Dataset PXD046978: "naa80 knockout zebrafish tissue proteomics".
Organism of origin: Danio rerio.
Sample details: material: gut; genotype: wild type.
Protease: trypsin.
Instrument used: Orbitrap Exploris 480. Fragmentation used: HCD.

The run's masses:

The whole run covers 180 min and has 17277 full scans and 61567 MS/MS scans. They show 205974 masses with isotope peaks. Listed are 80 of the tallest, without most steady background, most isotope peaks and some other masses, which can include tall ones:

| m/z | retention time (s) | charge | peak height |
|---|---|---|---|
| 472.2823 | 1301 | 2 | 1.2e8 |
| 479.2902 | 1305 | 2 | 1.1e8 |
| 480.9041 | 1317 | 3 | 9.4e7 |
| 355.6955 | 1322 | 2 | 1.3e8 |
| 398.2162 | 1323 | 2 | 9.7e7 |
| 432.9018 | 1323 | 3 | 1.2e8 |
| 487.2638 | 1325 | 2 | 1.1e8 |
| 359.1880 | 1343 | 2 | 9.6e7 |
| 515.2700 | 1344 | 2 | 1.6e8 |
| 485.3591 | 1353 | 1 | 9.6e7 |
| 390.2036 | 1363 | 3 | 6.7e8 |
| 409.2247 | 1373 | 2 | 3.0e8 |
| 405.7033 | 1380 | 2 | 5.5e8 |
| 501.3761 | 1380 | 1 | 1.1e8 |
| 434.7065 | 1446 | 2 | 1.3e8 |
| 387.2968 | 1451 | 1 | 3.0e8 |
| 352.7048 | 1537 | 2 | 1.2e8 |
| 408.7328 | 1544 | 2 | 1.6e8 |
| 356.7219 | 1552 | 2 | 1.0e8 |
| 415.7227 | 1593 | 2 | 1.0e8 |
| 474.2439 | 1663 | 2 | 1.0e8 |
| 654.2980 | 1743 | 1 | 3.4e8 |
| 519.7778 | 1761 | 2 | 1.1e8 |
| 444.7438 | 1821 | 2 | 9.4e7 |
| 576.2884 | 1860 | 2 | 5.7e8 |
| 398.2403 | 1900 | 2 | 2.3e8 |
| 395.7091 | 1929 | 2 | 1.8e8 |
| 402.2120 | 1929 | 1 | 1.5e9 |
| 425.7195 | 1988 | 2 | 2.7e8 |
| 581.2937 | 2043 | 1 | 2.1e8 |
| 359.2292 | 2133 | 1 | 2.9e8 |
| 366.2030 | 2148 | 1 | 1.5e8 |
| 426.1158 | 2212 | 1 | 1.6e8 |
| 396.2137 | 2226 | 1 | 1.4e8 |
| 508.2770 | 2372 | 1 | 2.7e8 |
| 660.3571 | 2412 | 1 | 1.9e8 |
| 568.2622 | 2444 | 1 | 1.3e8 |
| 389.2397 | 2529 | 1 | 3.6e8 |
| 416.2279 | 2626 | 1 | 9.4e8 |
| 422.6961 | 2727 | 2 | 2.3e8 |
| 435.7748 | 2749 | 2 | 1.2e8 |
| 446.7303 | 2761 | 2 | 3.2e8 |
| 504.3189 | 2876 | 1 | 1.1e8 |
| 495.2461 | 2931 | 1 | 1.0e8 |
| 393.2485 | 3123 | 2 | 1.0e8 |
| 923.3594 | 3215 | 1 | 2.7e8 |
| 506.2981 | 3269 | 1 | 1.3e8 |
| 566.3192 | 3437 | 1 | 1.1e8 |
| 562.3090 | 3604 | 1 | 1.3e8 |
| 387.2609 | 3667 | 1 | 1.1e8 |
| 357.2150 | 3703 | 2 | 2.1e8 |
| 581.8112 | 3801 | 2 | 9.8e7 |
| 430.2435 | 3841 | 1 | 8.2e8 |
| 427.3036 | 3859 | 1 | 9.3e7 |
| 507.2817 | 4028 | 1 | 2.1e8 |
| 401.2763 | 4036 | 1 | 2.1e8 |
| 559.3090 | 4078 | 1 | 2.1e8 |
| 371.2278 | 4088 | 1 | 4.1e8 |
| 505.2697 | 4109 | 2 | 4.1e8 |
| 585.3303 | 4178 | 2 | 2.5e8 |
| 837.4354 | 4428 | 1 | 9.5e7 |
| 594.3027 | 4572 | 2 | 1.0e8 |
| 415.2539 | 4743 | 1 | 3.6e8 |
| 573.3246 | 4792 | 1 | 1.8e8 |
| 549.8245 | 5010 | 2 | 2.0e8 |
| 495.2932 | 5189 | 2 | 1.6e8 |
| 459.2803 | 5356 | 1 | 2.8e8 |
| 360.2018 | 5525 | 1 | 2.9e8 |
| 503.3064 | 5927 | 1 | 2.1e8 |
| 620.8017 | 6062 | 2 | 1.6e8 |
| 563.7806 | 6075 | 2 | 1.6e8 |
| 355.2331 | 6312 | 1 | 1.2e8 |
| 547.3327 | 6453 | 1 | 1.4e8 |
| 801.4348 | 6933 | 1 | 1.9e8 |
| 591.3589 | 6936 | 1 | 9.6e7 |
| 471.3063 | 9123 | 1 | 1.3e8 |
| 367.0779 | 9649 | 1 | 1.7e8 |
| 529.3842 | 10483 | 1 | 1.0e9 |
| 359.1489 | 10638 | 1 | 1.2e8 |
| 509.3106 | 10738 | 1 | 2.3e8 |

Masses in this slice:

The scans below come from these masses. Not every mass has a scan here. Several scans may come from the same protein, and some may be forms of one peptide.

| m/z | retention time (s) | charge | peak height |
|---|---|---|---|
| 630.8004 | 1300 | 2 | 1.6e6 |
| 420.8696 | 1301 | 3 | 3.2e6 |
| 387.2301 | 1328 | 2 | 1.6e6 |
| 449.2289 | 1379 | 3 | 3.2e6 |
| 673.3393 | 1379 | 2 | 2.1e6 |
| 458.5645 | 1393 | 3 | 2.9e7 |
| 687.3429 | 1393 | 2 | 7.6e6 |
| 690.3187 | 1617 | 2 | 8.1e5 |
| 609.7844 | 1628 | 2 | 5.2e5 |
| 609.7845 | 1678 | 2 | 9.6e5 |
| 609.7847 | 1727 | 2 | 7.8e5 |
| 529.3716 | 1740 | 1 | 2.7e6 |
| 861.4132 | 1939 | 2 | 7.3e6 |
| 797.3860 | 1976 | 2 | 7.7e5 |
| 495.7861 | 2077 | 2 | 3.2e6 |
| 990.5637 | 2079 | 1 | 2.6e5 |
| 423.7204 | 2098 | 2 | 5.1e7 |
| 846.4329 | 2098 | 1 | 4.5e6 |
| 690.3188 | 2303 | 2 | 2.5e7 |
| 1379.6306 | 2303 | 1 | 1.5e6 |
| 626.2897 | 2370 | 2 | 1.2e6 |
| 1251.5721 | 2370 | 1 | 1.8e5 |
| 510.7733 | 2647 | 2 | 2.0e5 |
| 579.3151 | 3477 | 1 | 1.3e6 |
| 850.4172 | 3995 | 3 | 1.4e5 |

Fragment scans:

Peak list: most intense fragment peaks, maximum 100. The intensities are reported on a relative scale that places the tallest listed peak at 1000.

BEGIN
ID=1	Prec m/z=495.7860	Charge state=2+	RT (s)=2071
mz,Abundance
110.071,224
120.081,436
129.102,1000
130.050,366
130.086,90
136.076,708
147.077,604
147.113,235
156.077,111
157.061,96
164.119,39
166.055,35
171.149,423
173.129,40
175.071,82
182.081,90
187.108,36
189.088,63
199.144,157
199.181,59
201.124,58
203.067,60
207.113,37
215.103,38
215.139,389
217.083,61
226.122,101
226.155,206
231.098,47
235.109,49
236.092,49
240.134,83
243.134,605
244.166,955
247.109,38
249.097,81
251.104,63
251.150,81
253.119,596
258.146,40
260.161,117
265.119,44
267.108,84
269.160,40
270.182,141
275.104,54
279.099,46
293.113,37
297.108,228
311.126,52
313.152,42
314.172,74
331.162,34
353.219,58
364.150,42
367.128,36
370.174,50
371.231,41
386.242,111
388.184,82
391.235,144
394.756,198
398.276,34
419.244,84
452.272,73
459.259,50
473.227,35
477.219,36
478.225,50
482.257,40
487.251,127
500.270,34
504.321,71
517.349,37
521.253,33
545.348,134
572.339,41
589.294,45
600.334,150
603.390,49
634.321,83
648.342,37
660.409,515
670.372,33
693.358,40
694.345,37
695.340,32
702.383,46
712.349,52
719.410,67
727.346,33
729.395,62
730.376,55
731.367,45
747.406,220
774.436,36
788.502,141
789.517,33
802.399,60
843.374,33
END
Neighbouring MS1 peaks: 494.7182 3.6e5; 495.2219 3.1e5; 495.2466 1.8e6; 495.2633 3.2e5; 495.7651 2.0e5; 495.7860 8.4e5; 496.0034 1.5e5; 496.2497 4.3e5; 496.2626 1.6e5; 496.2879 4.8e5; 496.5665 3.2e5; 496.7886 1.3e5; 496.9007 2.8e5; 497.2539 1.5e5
Candidates, best first:
#1 SDKGVLFPK 0.99
Labelled peaks:
m/z 120.081: immonium F
m/z 129.102: y1-H2O
m/z 130.086: y1-NH3
m/z 147.113: y1
m/z 175.071: a2
m/z 203.067: b2
m/z 226.155: y2-H2O
m/z 244.166: y2
m/z 270.182: int GVL
m/z 313.152: b3-H2O
m/z 331.162: b3
m/z 370.174: b4-H2O
m/z 386.242: y7-NH3(2+)
m/z 388.184: b4
m/z 391.235: y3
m/z 394.756: y7(2+)
m/z 398.276: int KGVL
m/z 452.272: y8(2+)
m/z 459.259: a5
m/z 487.251: b5
m/z 504.321: y4
m/z 572.339: a6
m/z 600.334: b6
m/z 603.390: y5
m/z 660.409: y6
m/z 719.410: a7
m/z 729.395: b7-H2O
m/z 730.376: b7-NH3
m/z 747.406: b7
m/z 788.502: y7

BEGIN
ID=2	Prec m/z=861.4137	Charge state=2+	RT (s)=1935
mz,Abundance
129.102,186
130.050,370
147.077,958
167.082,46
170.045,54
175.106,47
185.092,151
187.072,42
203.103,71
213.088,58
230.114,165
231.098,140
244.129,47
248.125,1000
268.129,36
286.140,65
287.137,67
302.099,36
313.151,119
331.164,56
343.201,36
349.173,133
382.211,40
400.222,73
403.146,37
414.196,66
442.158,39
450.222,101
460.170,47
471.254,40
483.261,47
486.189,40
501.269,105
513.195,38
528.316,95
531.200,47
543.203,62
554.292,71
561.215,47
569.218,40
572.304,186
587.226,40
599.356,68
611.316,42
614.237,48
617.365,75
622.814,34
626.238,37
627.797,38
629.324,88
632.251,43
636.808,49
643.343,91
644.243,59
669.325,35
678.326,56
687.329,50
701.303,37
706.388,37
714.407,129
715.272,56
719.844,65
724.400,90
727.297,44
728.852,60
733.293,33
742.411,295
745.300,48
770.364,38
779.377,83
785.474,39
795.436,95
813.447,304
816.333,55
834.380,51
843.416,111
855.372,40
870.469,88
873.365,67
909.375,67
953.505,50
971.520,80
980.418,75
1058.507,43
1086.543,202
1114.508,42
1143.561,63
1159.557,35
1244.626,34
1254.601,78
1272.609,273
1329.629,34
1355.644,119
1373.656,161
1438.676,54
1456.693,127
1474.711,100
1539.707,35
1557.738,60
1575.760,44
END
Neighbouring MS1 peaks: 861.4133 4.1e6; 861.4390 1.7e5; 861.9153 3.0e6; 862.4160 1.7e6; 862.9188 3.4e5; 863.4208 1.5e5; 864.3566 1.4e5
Candidates, best first:
#1 VDKGTAGLAGTDGETTTQ 0.99
Labelled peaks:
m/z 130.050: y1-NH3
m/z 147.077: y1
m/z 185.092: int TT-H2O
m/z 187.072: int GE
m/z 203.103: int TT
m/z 230.114: y2-H2O
m/z 231.098: y2-NH3
m/z 244.129: int DK
m/z 248.125: y2
m/z 287.137: int GTAG
m/z 302.099: int DGE
m/z 331.164: y3-H2O
m/z 343.201: b3
m/z 349.173: y3
m/z 382.211: b4-H2O
m/z 400.222: b4
m/z 403.146: int TDGE
m/z 450.222: y4
m/z 483.261: b5-H2O
m/z 501.269: b5
m/z 554.292: b6-H2O
m/z 572.304: b6
m/z 611.316: b7-H2O
m/z 627.797: b14-H2O(2+)
m/z 629.324: b7
m/z 636.808: b14(2+)
m/z 678.326: b15-H2O(2+)
m/z 687.329: b15(2+)
m/z 724.400: b8-H2O
m/z 728.852: b16-H2O(2+)
m/z 733.293: y7-H2O
m/z 742.411: b8
m/z 779.377: b17-H2O(2+)
m/z 795.436: b9-H2O
m/z 813.447: b9
m/z 870.469: b10
m/z 909.375: y9
m/z 953.505: b11-H2O
m/z 971.520: b11
m/z 980.418: y10
m/z 1086.543: b12
m/z 1143.561: b13
m/z 1254.601: b14-H2O
m/z 1272.609: b14
m/z 1355.644: b15-H2O
m/z 1373.656: b15
m/z 1456.693: b16-H2O
m/z 1474.711: b16
m/z 1557.738: b17-H2O
m/z 1575.760: b17

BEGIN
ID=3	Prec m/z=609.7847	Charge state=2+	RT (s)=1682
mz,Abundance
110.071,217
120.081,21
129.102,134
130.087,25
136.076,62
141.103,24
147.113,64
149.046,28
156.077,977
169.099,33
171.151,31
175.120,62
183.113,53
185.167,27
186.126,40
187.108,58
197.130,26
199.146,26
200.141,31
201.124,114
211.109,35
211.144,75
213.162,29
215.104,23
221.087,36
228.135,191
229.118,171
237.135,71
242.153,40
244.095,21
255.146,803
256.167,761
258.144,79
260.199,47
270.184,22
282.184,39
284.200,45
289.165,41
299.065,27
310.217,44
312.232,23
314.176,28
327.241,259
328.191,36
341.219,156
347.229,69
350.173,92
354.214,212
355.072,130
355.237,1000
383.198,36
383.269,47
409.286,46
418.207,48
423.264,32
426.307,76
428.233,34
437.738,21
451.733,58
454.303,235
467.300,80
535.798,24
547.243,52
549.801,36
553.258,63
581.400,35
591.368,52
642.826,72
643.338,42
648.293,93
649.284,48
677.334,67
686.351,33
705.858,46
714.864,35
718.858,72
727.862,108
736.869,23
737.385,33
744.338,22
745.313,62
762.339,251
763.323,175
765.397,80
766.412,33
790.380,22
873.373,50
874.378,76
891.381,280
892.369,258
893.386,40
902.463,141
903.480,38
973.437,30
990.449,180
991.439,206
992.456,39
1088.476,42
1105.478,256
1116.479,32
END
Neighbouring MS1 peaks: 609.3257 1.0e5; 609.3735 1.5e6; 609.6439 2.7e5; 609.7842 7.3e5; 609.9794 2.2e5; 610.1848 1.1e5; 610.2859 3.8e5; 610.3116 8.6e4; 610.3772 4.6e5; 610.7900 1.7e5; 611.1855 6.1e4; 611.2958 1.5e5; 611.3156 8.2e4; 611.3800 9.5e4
Candidates, best first:
#1 IN[Deamidated]VENTEENR 0.98
Labelled peaks:
m/z 175.120: y1
m/z 201.124: a2
m/z 211.109: b2-H2O
m/z 229.118: b2
m/z 289.165: y2
m/z 328.191: b3
m/z 418.207: y3
m/z 547.243: y4
m/z 553.258: b5-H2O
m/z 648.293: y5
m/z 744.338: y6-H2O
m/z 745.313: y6-NH3
m/z 762.339: y6
m/z 873.373: y7-H2O
m/z 891.381: y7
m/z 973.437: y8-NH3
m/z 990.449: y8
m/z 1105.478: y9

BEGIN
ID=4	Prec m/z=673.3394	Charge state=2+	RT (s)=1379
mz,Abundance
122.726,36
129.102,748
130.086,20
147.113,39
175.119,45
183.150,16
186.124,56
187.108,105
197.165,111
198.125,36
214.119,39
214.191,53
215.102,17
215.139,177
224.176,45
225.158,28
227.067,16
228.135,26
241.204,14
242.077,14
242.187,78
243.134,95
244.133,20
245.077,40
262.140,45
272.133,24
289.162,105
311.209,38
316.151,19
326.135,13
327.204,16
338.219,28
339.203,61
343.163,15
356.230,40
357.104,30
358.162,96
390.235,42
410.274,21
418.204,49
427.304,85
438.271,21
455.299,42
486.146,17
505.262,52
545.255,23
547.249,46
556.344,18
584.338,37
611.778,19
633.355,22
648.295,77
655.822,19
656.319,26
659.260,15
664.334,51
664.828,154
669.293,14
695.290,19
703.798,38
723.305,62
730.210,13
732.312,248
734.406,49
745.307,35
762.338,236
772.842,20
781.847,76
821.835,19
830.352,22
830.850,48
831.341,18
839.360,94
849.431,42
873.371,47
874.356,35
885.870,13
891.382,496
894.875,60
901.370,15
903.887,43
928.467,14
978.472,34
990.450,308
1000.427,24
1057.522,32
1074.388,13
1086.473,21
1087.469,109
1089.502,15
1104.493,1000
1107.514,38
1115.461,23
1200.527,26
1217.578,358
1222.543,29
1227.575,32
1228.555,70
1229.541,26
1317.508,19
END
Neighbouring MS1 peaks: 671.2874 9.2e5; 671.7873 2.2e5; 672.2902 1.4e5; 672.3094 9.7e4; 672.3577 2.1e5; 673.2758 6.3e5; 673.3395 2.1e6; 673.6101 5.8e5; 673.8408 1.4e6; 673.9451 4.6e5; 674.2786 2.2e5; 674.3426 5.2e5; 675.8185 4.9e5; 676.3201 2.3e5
Against scan 3, this peptide measures about 127.11 Da heavier. Recurring here: that scan's y1, y2, y3, y4, y5, y6, y7 and y8. Moved by the same mass: that scan's b2 to 356.230 (b3 here), b3 to 455.299 (b4 here).
Candidates, best first:
#1 KINVENTEENR 0.99
Labelled peaks:
m/z 175.119: y1
m/z 186.124: int NV-CO
m/z 214.119: int NV
m/z 214.191: a2
m/z 224.176: b2-H2O
m/z 225.158: b2-NH3
m/z 228.135: int IN
m/z 242.187: b2
m/z 272.133: y2-NH3
m/z 289.162: y2
m/z 327.204: int INV
m/z 338.219: b3-H2O
m/z 339.203: b3-NH3
m/z 343.163: int NVE
m/z 356.230: b3
m/z 418.204: y3
m/z 427.304: a4
m/z 438.271: b4-NH3
m/z 455.299: b4
m/z 547.249: y4
m/z 556.344: a5
m/z 584.338: b5
m/z 648.295: y5
m/z 664.334: precursor-H2O(2+)
m/z 664.828: precursor-NH3(2+)
m/z 745.307: y6-NH3
m/z 762.338: y6
m/z 873.371: y7-H2O
m/z 874.356: y7-NH3
m/z 891.382: y7
m/z 928.467: b8
m/z 990.450: y8
m/z 1057.522: b9
m/z 1086.473: y9-H2O
m/z 1087.469: y9-NH3
m/z 1104.493: y9
m/z 1217.578: y10

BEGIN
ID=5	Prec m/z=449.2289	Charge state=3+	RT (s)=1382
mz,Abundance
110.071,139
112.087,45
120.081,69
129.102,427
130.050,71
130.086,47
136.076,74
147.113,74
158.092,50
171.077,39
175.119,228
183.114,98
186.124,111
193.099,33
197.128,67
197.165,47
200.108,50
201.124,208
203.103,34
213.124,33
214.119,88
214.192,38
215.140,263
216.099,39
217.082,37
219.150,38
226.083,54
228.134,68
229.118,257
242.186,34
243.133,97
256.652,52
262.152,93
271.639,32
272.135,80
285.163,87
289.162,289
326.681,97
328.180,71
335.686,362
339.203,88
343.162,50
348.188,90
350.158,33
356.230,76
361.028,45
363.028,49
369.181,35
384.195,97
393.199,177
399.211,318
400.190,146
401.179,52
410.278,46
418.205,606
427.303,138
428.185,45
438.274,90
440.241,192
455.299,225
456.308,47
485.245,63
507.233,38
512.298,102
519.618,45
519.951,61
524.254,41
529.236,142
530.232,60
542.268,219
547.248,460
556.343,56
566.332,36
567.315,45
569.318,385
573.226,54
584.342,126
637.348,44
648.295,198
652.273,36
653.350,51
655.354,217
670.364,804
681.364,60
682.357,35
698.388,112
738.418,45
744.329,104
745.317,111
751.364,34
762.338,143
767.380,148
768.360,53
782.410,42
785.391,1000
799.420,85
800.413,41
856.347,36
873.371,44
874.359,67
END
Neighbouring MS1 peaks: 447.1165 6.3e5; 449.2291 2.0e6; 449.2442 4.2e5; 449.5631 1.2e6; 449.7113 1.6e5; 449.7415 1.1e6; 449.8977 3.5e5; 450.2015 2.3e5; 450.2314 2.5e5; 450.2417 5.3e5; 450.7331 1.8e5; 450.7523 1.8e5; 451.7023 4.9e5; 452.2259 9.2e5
The same neutral mass as scan 4, at another charge and at about the same time. Shared peaks include that scan's b4, b5, y1, y2, y3, y4, y5 and y6.
Candidates, best first:
#1 KINVENTEENR 0.99
Labelled peaks:
m/z 112.087: immonium R-NH3
m/z 158.092: y1-NH3
m/z 175.119: y1
m/z 214.192: a2
m/z 219.150: b4-H2O(2+)
m/z 242.186: b2
m/z 272.135: y2-NH3
m/z 289.162: y2
m/z 339.203: b3-NH3
m/z 343.162: int NVE
m/z 356.230: b3
m/z 400.190: y3-H2O
m/z 401.179: y3-NH3
m/z 418.205: y3
m/z 427.303: a4
m/z 438.274: b4-NH3
m/z 455.299: b4
m/z 529.236: y4-H2O
m/z 547.248: y4
m/z 556.343: a5
m/z 566.332: b5-H2O
m/z 567.315: b5-NH3
m/z 584.342: b5
m/z 648.295: y5
m/z 681.364: b6-NH3
m/z 698.388: b6
m/z 744.329: y6-H2O
m/z 745.317: y6-NH3
m/z 762.338: y6
m/z 782.410: b7-NH3
m/z 873.371: y7-H2O
m/z 874.359: y7-NH3

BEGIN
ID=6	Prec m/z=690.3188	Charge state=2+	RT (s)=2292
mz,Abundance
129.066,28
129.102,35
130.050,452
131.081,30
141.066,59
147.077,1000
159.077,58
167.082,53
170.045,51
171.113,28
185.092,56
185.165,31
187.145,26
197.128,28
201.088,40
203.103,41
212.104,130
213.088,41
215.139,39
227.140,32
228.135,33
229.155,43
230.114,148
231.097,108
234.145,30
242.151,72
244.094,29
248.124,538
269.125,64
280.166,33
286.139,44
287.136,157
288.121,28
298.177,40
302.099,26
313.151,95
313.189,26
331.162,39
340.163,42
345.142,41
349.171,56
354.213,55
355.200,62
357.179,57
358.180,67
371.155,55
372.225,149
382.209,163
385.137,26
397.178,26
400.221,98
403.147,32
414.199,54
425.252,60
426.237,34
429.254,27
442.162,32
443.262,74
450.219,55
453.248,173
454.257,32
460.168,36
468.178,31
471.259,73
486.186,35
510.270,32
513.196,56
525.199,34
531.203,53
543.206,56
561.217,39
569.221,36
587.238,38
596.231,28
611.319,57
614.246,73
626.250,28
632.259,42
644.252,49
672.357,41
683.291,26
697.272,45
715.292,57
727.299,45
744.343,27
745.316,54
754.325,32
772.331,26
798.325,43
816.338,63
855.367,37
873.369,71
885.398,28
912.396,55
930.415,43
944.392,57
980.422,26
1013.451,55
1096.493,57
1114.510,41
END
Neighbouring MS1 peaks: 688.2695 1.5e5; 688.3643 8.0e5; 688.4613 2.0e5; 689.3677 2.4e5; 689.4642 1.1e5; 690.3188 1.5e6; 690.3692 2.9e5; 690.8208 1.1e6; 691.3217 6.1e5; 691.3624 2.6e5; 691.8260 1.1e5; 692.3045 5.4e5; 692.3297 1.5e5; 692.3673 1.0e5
Relative to scan 2, the neutral mass is about 342.19 Da lighter. Shared peaks include that scan's y1, y2, y3, y4 and y10. Shifted by that mass: that scan's b5 to 159.077 (b2 here), b6 to 230.114 (b3 here), b7 to 287.136 (b4 here), b8 to 400.221 (b5 here), b9 to 471.259 (b6 here).
Candidates, best first:
#1 GTAGLAGTDGETTTQ 0.99
Labelled peaks:
m/z 129.066: y1-H2O
m/z 130.050: y1-NH3
m/z 131.081: a2
m/z 141.066: b2-H2O
m/z 147.077: y1
m/z 159.077: b2
m/z 171.113: int GL
m/z 185.092: int TT-H2O
m/z 203.103: int TT
m/z 212.104: b3-H2O
m/z 230.114: b3
m/z 231.097: y2-NH3
m/z 242.151: int AGL
m/z 248.124: y2
m/z 269.125: b4-H2O
m/z 287.136: b4
m/z 288.121: int GET
m/z 302.099: int DGE
m/z 313.189: int AGLA
m/z 331.162: y3-H2O
m/z 345.142: int AGTD
m/z 349.171: y3
m/z 372.225: a5
m/z 382.209: b5-H2O
m/z 400.221: b5
m/z 403.147: int TDGE
m/z 443.262: a6
m/z 450.219: y4
m/z 453.248: b6-H2O
m/z 471.259: b6
m/z 510.270: b7-H2O
m/z 611.319: b8-H2O
m/z 744.343: b9
m/z 912.396: b11-H2O
m/z 930.415: b11
m/z 980.422: y10
m/z 1013.451: b12-H2O
m/z 1114.510: b13-H2O

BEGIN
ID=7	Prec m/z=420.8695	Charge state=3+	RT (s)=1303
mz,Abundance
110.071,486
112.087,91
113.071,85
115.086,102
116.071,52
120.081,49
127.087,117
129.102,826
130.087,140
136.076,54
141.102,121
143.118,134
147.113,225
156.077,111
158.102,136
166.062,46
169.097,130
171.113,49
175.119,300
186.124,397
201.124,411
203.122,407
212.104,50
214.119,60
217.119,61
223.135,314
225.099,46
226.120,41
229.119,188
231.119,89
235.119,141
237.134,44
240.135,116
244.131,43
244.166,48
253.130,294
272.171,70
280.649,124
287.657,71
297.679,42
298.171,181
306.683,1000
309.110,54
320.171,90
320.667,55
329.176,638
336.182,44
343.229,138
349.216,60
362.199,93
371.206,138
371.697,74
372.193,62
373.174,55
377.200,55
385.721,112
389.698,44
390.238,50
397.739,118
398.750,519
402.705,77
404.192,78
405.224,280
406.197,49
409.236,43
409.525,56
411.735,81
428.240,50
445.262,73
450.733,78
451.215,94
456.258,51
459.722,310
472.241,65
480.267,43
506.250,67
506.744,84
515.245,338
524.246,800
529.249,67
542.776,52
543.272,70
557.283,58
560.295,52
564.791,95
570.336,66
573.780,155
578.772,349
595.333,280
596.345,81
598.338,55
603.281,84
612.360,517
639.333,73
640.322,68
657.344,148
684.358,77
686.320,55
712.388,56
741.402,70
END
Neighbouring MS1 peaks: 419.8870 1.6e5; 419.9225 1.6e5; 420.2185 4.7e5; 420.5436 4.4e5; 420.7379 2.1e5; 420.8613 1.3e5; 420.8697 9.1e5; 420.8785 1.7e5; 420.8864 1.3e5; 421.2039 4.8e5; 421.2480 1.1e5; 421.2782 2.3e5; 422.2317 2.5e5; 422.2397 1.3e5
Candidates, best first:
#1 NVENTEENRR 0.99
Labelled peaks:
m/z 112.087: immonium R-NH3
m/z 175.119: y1
m/z 186.124: a2
m/z 214.119: b2
m/z 223.135: y3(2+)
m/z 287.657: y4(2+)
m/z 402.705: y6(2+)
m/z 428.240: y3-NH3
m/z 445.262: y3
m/z 451.215: y7-NH3(2+)
m/z 459.722: y7(2+)
m/z 515.245: y8-H2O(2+)
m/z 524.246: y8(2+)
m/z 557.283: y4-NH3
m/z 573.780: y9(2+)
m/z 686.320: y5-NH3

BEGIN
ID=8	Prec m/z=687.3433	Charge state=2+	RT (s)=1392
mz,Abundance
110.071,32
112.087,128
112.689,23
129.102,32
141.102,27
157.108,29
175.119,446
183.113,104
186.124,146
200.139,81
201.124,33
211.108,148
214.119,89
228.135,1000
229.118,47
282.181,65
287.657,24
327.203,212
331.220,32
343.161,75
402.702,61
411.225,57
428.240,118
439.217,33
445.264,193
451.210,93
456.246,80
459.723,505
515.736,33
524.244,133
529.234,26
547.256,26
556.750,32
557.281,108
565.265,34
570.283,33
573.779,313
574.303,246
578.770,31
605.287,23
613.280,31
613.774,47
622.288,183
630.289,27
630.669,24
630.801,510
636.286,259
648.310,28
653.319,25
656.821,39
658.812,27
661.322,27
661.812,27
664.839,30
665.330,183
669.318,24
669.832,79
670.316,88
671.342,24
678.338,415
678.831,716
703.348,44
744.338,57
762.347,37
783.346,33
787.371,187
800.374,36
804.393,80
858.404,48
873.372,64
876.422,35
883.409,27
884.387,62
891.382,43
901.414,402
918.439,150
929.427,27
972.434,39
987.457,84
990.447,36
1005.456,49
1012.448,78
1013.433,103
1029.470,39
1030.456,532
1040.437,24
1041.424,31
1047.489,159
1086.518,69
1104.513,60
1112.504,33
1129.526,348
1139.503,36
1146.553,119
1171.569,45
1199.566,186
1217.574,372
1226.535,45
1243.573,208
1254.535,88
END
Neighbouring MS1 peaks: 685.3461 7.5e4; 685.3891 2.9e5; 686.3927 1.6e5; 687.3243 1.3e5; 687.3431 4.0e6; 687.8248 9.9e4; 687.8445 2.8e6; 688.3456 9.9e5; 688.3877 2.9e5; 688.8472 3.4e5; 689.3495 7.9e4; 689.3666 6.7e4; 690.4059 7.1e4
Compared with scan 7, the neutral mass is about 113.09 Da heavier. The peaks in common include that scan's y1, y3, y6(2+), y7(2+), y8(2+) and y9(2+). Moved by the same mass: that scan's b2 to 327.203 (b3 here).
Candidates, best first:
#1 INVENTEENRR 0.99
Labelled peaks:
m/z 112.087: immonium R-NH3
m/z 157.108: y1-H2O
m/z 175.119: y1
m/z 186.124: int NV-CO
m/z 200.139: a2
m/z 201.124: int VE-CO
m/z 211.108: b2-NH3
m/z 214.119: int NV
m/z 228.135: b2
m/z 229.118: int VE
m/z 327.203: b3
m/z 331.220: y2
m/z 343.161: int NVE
m/z 402.702: y6(2+)
m/z 428.240: y3-NH3
m/z 439.217: b4-NH3
m/z 445.264: y3
m/z 451.210: y7-NH3(2+)
m/z 456.246: b4
m/z 459.723: y7(2+)
m/z 515.736: y8-NH3(2+)
m/z 524.244: y8(2+)
m/z 529.234: int EENR
m/z 557.281: y4-NH3
m/z 565.265: y9-NH3(2+)
m/z 570.283: b5
m/z 573.779: y9(2+)
m/z 574.303: y4
m/z 622.288: y10-NH3(2+)
m/z 630.801: y10(2+)
m/z 671.342: b6
m/z 678.338: precursor-H2O(2+)
m/z 678.831: precursor-NH3(2+)
m/z 703.348: y5
m/z 783.346: b7-NH3
m/z 787.371: y6-NH3
m/z 800.374: b7
m/z 804.393: y6
m/z 901.414: y7-NH3
m/z 918.439: y7
m/z 929.427: b8
m/z 1029.470: y8-H2O
m/z 1030.456: y8-NH3
m/z 1047.489: y8
m/z 1129.526: y9-NH3
m/z 1146.553: y9
m/z 1171.569: a10
m/z 1199.566: b10
m/z 1243.573: y10-NH3

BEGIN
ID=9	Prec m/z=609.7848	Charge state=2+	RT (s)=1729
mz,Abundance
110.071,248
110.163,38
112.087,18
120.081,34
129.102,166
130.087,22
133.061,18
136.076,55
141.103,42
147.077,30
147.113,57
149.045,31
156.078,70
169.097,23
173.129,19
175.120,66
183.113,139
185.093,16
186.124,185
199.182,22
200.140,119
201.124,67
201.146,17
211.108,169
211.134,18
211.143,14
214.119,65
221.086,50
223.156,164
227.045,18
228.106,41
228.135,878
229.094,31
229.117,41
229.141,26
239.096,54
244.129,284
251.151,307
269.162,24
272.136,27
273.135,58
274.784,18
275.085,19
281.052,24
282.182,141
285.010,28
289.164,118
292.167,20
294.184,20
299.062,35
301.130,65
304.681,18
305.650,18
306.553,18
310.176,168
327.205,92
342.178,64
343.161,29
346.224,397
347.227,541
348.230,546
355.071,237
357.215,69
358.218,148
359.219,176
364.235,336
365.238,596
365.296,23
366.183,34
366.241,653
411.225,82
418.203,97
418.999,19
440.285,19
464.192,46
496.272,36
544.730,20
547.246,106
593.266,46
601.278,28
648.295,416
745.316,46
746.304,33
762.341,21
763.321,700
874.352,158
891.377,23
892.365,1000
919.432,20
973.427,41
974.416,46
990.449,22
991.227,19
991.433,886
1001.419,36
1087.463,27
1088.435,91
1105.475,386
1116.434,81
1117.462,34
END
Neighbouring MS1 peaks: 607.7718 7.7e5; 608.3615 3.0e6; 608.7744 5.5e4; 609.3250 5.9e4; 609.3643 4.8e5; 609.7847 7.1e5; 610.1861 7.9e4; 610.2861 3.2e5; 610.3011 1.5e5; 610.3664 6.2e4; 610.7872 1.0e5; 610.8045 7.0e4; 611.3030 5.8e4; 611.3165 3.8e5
The same precursor as scan 3. A modification may sit on another residue here, which would move the fragments between the two sites. The peaks in common include that scan's y1, y2, y3, y4, y5 and y9.
Candidates, best first:
#1 INVEN[Deamidated]TEENR 0.99
Labelled peaks:
m/z 112.087: immonium R-NH3
m/z 175.120: y1
m/z 186.124: int NV-CO
m/z 200.140: a2
m/z 201.124: int VE-CO
m/z 211.108: b2-NH3
m/z 214.119: int NV
m/z 228.135: b2
m/z 229.117: int VE
m/z 272.136: y2-NH3
m/z 289.164: y2
m/z 310.176: b3-NH3
m/z 327.205: b3
m/z 343.161: int NVE
m/z 418.203: y3
m/z 544.730: y9-NH3(2+)
m/z 547.246: y4
m/z 648.295: y5
m/z 745.316: y6-H2O
m/z 763.321: y6
m/z 874.352: y7-H2O
m/z 892.365: y7
m/z 973.427: y8-H2O
m/z 974.416: y8-NH3
m/z 991.433: y8
m/z 1087.463: y9-H2O
m/z 1105.475: y9

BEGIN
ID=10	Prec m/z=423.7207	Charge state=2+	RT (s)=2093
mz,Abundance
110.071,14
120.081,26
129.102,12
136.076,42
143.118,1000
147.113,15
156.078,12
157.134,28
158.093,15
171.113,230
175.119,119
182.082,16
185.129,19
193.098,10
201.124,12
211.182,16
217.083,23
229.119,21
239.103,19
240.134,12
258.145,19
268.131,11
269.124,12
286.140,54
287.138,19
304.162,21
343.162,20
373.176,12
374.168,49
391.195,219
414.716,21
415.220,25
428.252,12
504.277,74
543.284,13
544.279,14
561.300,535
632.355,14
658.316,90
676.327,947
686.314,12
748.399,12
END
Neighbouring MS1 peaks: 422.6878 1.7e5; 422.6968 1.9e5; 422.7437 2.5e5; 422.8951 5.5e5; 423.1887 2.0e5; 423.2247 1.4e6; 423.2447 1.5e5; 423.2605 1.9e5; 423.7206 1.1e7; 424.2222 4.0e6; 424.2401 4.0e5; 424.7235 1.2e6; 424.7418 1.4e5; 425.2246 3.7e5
Candidates, best first:
#1 GLDGLSER 0.99
Labelled peaks:
m/z 143.118: a2
m/z 158.093: y1-NH3
m/z 171.113: b2
m/z 175.119: y1
m/z 201.124: int LS
m/z 217.083: int SE
m/z 229.119: int LD
m/z 258.145: a3
m/z 268.131: b3-H2O
m/z 286.140: b3
m/z 287.138: y2-NH3
m/z 304.162: y2
m/z 343.162: b4
m/z 374.168: y3-NH3
m/z 391.195: y3
m/z 414.716: precursor-H2O(2+)
m/z 504.277: y4
m/z 544.279: y5-NH3
m/z 561.300: y5
m/z 658.316: y6-H2O
m/z 676.327: y6

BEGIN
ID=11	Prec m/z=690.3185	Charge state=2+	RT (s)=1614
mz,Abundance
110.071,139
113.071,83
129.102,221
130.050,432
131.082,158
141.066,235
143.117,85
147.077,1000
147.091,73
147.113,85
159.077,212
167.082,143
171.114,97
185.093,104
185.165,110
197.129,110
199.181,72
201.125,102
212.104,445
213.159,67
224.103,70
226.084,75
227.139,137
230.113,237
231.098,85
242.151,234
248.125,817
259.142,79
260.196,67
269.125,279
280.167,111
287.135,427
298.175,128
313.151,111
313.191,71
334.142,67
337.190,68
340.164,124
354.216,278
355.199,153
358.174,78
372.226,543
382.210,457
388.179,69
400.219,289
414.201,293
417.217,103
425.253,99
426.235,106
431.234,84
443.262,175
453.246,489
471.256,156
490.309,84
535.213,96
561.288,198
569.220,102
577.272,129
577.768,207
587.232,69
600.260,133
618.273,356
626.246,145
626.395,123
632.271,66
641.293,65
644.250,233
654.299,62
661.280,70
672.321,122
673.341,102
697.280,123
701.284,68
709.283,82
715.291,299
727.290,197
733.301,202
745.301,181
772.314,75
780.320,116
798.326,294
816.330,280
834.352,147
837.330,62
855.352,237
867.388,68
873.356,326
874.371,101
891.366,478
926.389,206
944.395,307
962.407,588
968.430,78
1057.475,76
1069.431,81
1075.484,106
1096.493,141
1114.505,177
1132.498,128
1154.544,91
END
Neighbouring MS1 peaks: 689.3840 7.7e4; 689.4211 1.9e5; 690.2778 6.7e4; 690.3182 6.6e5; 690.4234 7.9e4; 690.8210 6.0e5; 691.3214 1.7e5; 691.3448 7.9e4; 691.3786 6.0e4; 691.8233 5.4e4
The same precursor as scan 6, but 11 min earlier. The peaks in common include scan 6's b2, b3, b4, b5, b6, y1 and y2.
Candidates, best first:
#1 GTAGLAGTDGETTTQ 0.99
Labelled peaks:
m/z 130.050: y1-NH3
m/z 131.082: a2
m/z 141.066: b2-H2O
m/z 143.117: int GL-CO
m/z 147.077: y1
m/z 159.077: b2
m/z 171.114: int GL
m/z 212.104: b3-H2O
m/z 230.113: b3
m/z 231.098: y2-NH3
m/z 242.151: int AGL
m/z 248.125: y2
m/z 259.142: a4
m/z 269.125: b4-H2O
m/z 287.135: b4
m/z 372.226: a5
m/z 382.210: b5-H2O
m/z 400.219: b5
m/z 443.262: a6
m/z 453.246: b6-H2O
m/z 471.256: b6
m/z 618.273: y6-H2O
m/z 733.301: y7-H2O
m/z 834.352: y8-H2O
m/z 891.366: y9-H2O
m/z 962.407: y10-H2O
m/z 1075.484: y11-H2O
m/z 1114.505: b13-H2O
m/z 1132.498: b13

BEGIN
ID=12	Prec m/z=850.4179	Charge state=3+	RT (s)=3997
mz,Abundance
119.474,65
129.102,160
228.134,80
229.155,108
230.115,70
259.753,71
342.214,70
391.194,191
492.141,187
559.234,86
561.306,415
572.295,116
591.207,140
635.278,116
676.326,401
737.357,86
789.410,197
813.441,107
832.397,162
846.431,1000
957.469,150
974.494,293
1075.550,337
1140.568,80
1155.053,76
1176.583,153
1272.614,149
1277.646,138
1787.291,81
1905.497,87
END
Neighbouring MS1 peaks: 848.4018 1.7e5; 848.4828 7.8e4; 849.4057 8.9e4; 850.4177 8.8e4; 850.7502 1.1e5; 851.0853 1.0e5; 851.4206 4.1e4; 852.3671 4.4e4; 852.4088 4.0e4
Relative to scan 2, the neutral mass is about 827.42 Da heavier. Shared peaks include scan 2's b6, b9 and b14. Shifted by that mass: scan 2's y1 to 974.494 (y9 here), y2 to 1075.550 (y10 here), y3 to 1176.583 (y11 here), y4 to 1277.646 (y12 here).
Candidates, best first:
#1 VDKGTAGLAGTDGETTTQGLDGLSER 0.90
Labelled peaks:
m/z 230.115: int TQ
m/z 391.194: y3
m/z 561.306: y5
m/z 572.295: b6
m/z 676.326: y6
m/z 789.410: y7
m/z 813.441: b9
m/z 846.431: y8
m/z 957.469: y9-NH3
m/z 974.494: y9
m/z 1075.550: y10
m/z 1176.583: y11
m/z 1272.614: b14
m/z 1277.646: y12

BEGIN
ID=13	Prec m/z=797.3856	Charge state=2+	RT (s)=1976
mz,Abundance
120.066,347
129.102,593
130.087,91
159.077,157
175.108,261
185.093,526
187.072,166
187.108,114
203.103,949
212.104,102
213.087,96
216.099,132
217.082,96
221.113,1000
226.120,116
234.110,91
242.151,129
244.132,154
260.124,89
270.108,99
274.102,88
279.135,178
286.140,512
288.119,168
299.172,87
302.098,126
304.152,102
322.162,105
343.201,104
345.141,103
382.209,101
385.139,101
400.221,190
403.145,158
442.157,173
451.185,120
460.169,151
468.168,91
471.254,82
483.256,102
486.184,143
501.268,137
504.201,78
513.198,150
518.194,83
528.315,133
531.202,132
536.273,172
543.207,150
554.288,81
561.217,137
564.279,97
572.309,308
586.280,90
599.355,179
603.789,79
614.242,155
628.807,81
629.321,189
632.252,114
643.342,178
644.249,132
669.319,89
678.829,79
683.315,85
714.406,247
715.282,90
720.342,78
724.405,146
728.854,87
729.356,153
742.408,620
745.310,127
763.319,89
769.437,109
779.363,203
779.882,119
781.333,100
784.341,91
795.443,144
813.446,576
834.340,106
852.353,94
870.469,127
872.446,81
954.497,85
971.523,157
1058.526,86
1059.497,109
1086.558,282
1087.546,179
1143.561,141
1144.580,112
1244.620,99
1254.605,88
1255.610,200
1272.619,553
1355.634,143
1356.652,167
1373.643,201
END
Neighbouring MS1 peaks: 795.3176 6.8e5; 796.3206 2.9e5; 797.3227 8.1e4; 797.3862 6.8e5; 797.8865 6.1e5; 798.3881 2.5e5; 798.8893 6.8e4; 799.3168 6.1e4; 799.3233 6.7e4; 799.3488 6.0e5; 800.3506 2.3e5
Compared with scan 2, this peptide measures about 128.06 Da lighter. The peaks in common include scan 2's b8, b9, b10, b11, b12, b13, b14 and b15. Moved by the same mass: scan 2's y2 to 120.066 (y1 here), y3 to 221.113 (y2 here), y4 to 322.162 (y3 here), y9 to 781.333 (y8 here), y10 to 852.353 (y9 here).
Candidates, best first:
#1 VDKGTAGLAGTDGETTT 0.99
Labelled peaks:
m/z 120.066: y1
m/z 159.077: int GT
m/z 187.072: int GE
m/z 187.108: a2
m/z 203.103: y2-H2O
m/z 217.082: int TD
m/z 221.113: y2
m/z 242.151: int AGL
m/z 244.132: int DK
m/z 270.108: int GET-H2O
m/z 274.102: int GTD
m/z 288.119: int GET
m/z 299.172: int GLAG
m/z 302.098: int DGE
m/z 304.152: y3-H2O
m/z 322.162: y3
m/z 343.201: b3
m/z 345.141: int AGTD
m/z 382.209: b4-H2O
m/z 400.221: b4
m/z 403.145: int TDGE
m/z 483.256: b5-H2O
m/z 501.268: b5
m/z 554.288: b6-H2O
m/z 572.309: b6
m/z 629.321: b7
m/z 678.829: b15-NH3(2+)
m/z 724.405: b8-H2O
m/z 728.854: b16-H2O(2+)
m/z 729.356: b16-NH3(2+)
m/z 742.408: b8
m/z 763.319: y8-H2O
m/z 781.333: y8
m/z 795.443: b9-H2O
m/z 813.446: b9
m/z 834.340: y9-H2O
m/z 852.353: y9
m/z 870.469: b10
m/z 954.497: b11-NH3
m/z 971.523: b11
m/z 1086.558: b12
m/z 1143.561: b13
m/z 1244.620: a14
m/z 1254.605: b14-H2O
m/z 1272.619: b14
m/z 1355.634: b15-H2O
m/z 1356.652: b15-NH3
m/z 1373.643: b15

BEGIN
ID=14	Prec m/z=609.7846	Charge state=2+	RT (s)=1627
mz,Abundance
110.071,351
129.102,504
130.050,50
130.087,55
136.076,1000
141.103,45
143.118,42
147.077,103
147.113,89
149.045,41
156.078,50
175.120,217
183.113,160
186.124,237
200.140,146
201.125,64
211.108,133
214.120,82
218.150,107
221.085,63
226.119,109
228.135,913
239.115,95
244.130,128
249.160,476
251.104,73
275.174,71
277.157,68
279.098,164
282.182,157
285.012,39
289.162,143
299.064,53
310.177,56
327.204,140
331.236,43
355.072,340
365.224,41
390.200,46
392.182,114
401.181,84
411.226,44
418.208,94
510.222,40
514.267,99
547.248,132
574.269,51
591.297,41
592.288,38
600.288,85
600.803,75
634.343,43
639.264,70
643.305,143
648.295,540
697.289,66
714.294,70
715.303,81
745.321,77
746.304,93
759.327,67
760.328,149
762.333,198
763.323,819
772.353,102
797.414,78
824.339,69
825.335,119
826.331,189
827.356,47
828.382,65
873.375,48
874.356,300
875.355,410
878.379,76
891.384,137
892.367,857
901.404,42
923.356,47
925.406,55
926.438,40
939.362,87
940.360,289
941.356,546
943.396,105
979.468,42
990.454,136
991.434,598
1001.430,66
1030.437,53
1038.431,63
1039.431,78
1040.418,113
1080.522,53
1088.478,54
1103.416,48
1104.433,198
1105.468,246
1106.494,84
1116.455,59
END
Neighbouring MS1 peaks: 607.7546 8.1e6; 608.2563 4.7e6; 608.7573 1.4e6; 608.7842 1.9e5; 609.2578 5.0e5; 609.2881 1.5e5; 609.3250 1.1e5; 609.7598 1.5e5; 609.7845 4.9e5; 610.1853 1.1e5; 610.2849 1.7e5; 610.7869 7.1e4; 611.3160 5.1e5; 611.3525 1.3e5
The same precursor as scan 3. A modification may sit on another residue here, which would move the fragments between the two sites. Shared peaks include scan 3's y1, y2, y3, y4, y5 and y9.
Candidates, best first:
#1 INVEN[Deamidated]TEENR 0.99
Labelled peaks:
m/z 175.120: y1
m/z 200.140: a2
m/z 211.108: b2-NH3
m/z 228.135: b2
m/z 289.162: y2
m/z 310.177: b3-NH3
m/z 327.204: b3
m/z 401.181: y3-NH3
m/z 418.208: y3
m/z 547.248: y4
m/z 648.295: y5
m/z 746.304: y6-NH3
m/z 763.323: y6
m/z 874.356: y7-H2O
m/z 892.367: y7
m/z 991.434: y8
m/z 1105.468: y9

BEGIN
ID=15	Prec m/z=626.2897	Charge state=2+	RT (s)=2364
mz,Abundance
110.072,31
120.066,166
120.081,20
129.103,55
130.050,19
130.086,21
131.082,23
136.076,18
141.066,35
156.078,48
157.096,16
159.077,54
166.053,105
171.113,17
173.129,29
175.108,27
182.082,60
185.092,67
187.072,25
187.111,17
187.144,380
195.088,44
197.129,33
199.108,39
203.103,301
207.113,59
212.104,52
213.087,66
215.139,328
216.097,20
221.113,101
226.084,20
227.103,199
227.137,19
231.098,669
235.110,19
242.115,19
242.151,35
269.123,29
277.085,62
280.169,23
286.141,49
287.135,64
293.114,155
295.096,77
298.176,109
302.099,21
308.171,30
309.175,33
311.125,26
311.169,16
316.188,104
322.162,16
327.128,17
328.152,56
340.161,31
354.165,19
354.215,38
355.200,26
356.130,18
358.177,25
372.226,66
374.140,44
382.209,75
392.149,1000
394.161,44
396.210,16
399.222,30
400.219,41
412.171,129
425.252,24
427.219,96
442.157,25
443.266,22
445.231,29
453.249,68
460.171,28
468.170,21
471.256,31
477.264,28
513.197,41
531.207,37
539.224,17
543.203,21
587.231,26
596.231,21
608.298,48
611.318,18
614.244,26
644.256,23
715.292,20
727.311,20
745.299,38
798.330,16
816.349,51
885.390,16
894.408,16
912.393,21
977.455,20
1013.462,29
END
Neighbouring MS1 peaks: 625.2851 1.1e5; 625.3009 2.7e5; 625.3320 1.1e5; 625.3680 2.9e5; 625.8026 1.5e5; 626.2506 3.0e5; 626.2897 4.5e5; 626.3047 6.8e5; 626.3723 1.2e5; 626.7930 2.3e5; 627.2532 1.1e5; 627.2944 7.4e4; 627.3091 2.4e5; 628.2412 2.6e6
Compared with scan 11, this peptide measures about 128.06 Da lighter. Recurring here: that scan's b2, b4, b5 and b6. Moved by the same mass: scan 11's y2 to 120.066 (y1 here).
Candidates, best first:
#1 GTAGLAGTDGETTT 0.99
Labelled peaks:
m/z 120.066: y1
m/z 131.082: a2
m/z 141.066: b2-H2O
m/z 159.077: b2
m/z 203.103: y2-H2O
m/z 212.104: b3-H2O
m/z 221.113: y2
m/z 269.123: b4-H2O
m/z 287.135: b4
m/z 322.162: y3
m/z 372.226: a5
m/z 382.209: b5-H2O
m/z 400.219: b5
m/z 453.249: b6-H2O
m/z 471.256: b6
m/z 611.318: b8-H2O
m/z 1013.462: b12-H2O

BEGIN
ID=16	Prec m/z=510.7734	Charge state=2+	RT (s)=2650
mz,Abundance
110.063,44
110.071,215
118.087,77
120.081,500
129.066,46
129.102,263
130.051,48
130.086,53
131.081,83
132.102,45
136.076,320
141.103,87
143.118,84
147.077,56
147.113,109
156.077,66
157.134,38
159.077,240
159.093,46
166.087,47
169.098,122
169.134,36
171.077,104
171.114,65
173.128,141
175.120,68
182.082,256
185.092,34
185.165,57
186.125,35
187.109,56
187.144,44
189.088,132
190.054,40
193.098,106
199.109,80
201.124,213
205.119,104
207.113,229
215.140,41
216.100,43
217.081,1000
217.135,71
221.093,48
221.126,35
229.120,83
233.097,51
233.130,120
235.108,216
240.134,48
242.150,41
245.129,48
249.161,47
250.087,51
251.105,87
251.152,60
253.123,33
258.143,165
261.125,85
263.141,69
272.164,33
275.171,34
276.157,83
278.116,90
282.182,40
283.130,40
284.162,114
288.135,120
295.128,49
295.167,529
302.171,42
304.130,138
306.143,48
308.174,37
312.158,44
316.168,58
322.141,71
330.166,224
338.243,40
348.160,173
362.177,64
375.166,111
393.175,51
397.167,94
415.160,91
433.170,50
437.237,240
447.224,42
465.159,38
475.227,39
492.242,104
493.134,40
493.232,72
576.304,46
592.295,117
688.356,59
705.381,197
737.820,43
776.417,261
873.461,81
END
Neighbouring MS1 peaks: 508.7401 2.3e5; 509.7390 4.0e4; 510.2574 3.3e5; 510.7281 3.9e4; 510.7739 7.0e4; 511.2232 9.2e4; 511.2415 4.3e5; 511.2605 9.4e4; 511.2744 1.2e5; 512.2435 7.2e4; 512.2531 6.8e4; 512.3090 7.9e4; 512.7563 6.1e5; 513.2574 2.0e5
Candidates, best first:
#1 FPALSTEQK 0.99
Labelled peaks:
m/z 120.081: immonium F
m/z 129.102: y1-H2O
m/z 130.086: y1-NH3
m/z 147.113: y1
m/z 217.135: a2
m/z 245.129: b2
m/z 258.143: y2-NH3
m/z 275.171: y2
m/z 288.135: y5-NH3(2+)
m/z 316.168: b3
m/z 437.237: y8(2+)
m/z 592.295: y5
m/z 688.356: y6-NH3
m/z 705.381: y6
m/z 776.417: y7
m/z 873.461: y8

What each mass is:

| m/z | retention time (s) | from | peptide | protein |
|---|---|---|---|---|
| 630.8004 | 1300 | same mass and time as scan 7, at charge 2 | NVENTEENRR | aldob |
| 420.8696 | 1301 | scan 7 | NVENTEENRR | aldob |
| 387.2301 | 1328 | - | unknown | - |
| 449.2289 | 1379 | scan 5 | KINVENTEENR | aldob |
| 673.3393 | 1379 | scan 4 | KINVENTEENR | aldob |
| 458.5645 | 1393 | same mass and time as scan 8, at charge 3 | INVENTEENRR | aldob |
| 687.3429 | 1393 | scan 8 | INVENTEENRR | aldob |
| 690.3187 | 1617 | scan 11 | GTAGLAGTDGETTTQ | aldob |
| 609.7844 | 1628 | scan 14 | INVEN[Deamidated]TEENR | aldob |
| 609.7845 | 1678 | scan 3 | IN[Deamidated]VENTEENR | aldob |
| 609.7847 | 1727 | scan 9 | INVEN[Deamidated]TEENR | aldob |
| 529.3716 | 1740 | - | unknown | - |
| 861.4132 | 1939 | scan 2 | VDKGTAGLAGTDGETTTQ | aldob |
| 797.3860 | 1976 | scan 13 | VDKGTAGLAGTDGETTT | aldob |
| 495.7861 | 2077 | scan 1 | SDKGVLFPK | aldob |
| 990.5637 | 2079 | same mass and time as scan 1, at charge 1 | SDKGVLFPK | aldob |
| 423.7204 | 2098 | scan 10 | GLDGLSER | aldob (or a close relative) |
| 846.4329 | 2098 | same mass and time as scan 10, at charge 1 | GLDGLSER | aldob (or a close relative) |
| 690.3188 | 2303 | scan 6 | GTAGLAGTDGETTTQ | aldob |
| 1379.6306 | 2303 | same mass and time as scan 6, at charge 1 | GTAGLAGTDGETTTQ | aldob |
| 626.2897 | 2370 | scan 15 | GTAGLAGTDGETTT | aldob |
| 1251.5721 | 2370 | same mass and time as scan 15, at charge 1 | GTAGLAGTDGETTT | aldob |
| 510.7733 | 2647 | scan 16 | FPALSTEQK | aldob |
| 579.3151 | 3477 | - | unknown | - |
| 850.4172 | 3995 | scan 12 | VDKGTAGLAGTDGETTTQGLDGLSER | aldob |

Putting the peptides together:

- Scans 1, 2, 3, 4, 5, 6, 7, 8, 9, 10, 11, 12, 13, 14, 15 and 16: 12 peptides of Fructose-bisphosphate aldolase B (aldob, Q8JH71). These scans cover residues 5-13, 46-57, 88-96 and 109-134 of its 364 residues. 1 of the peptides could also come from a close relative.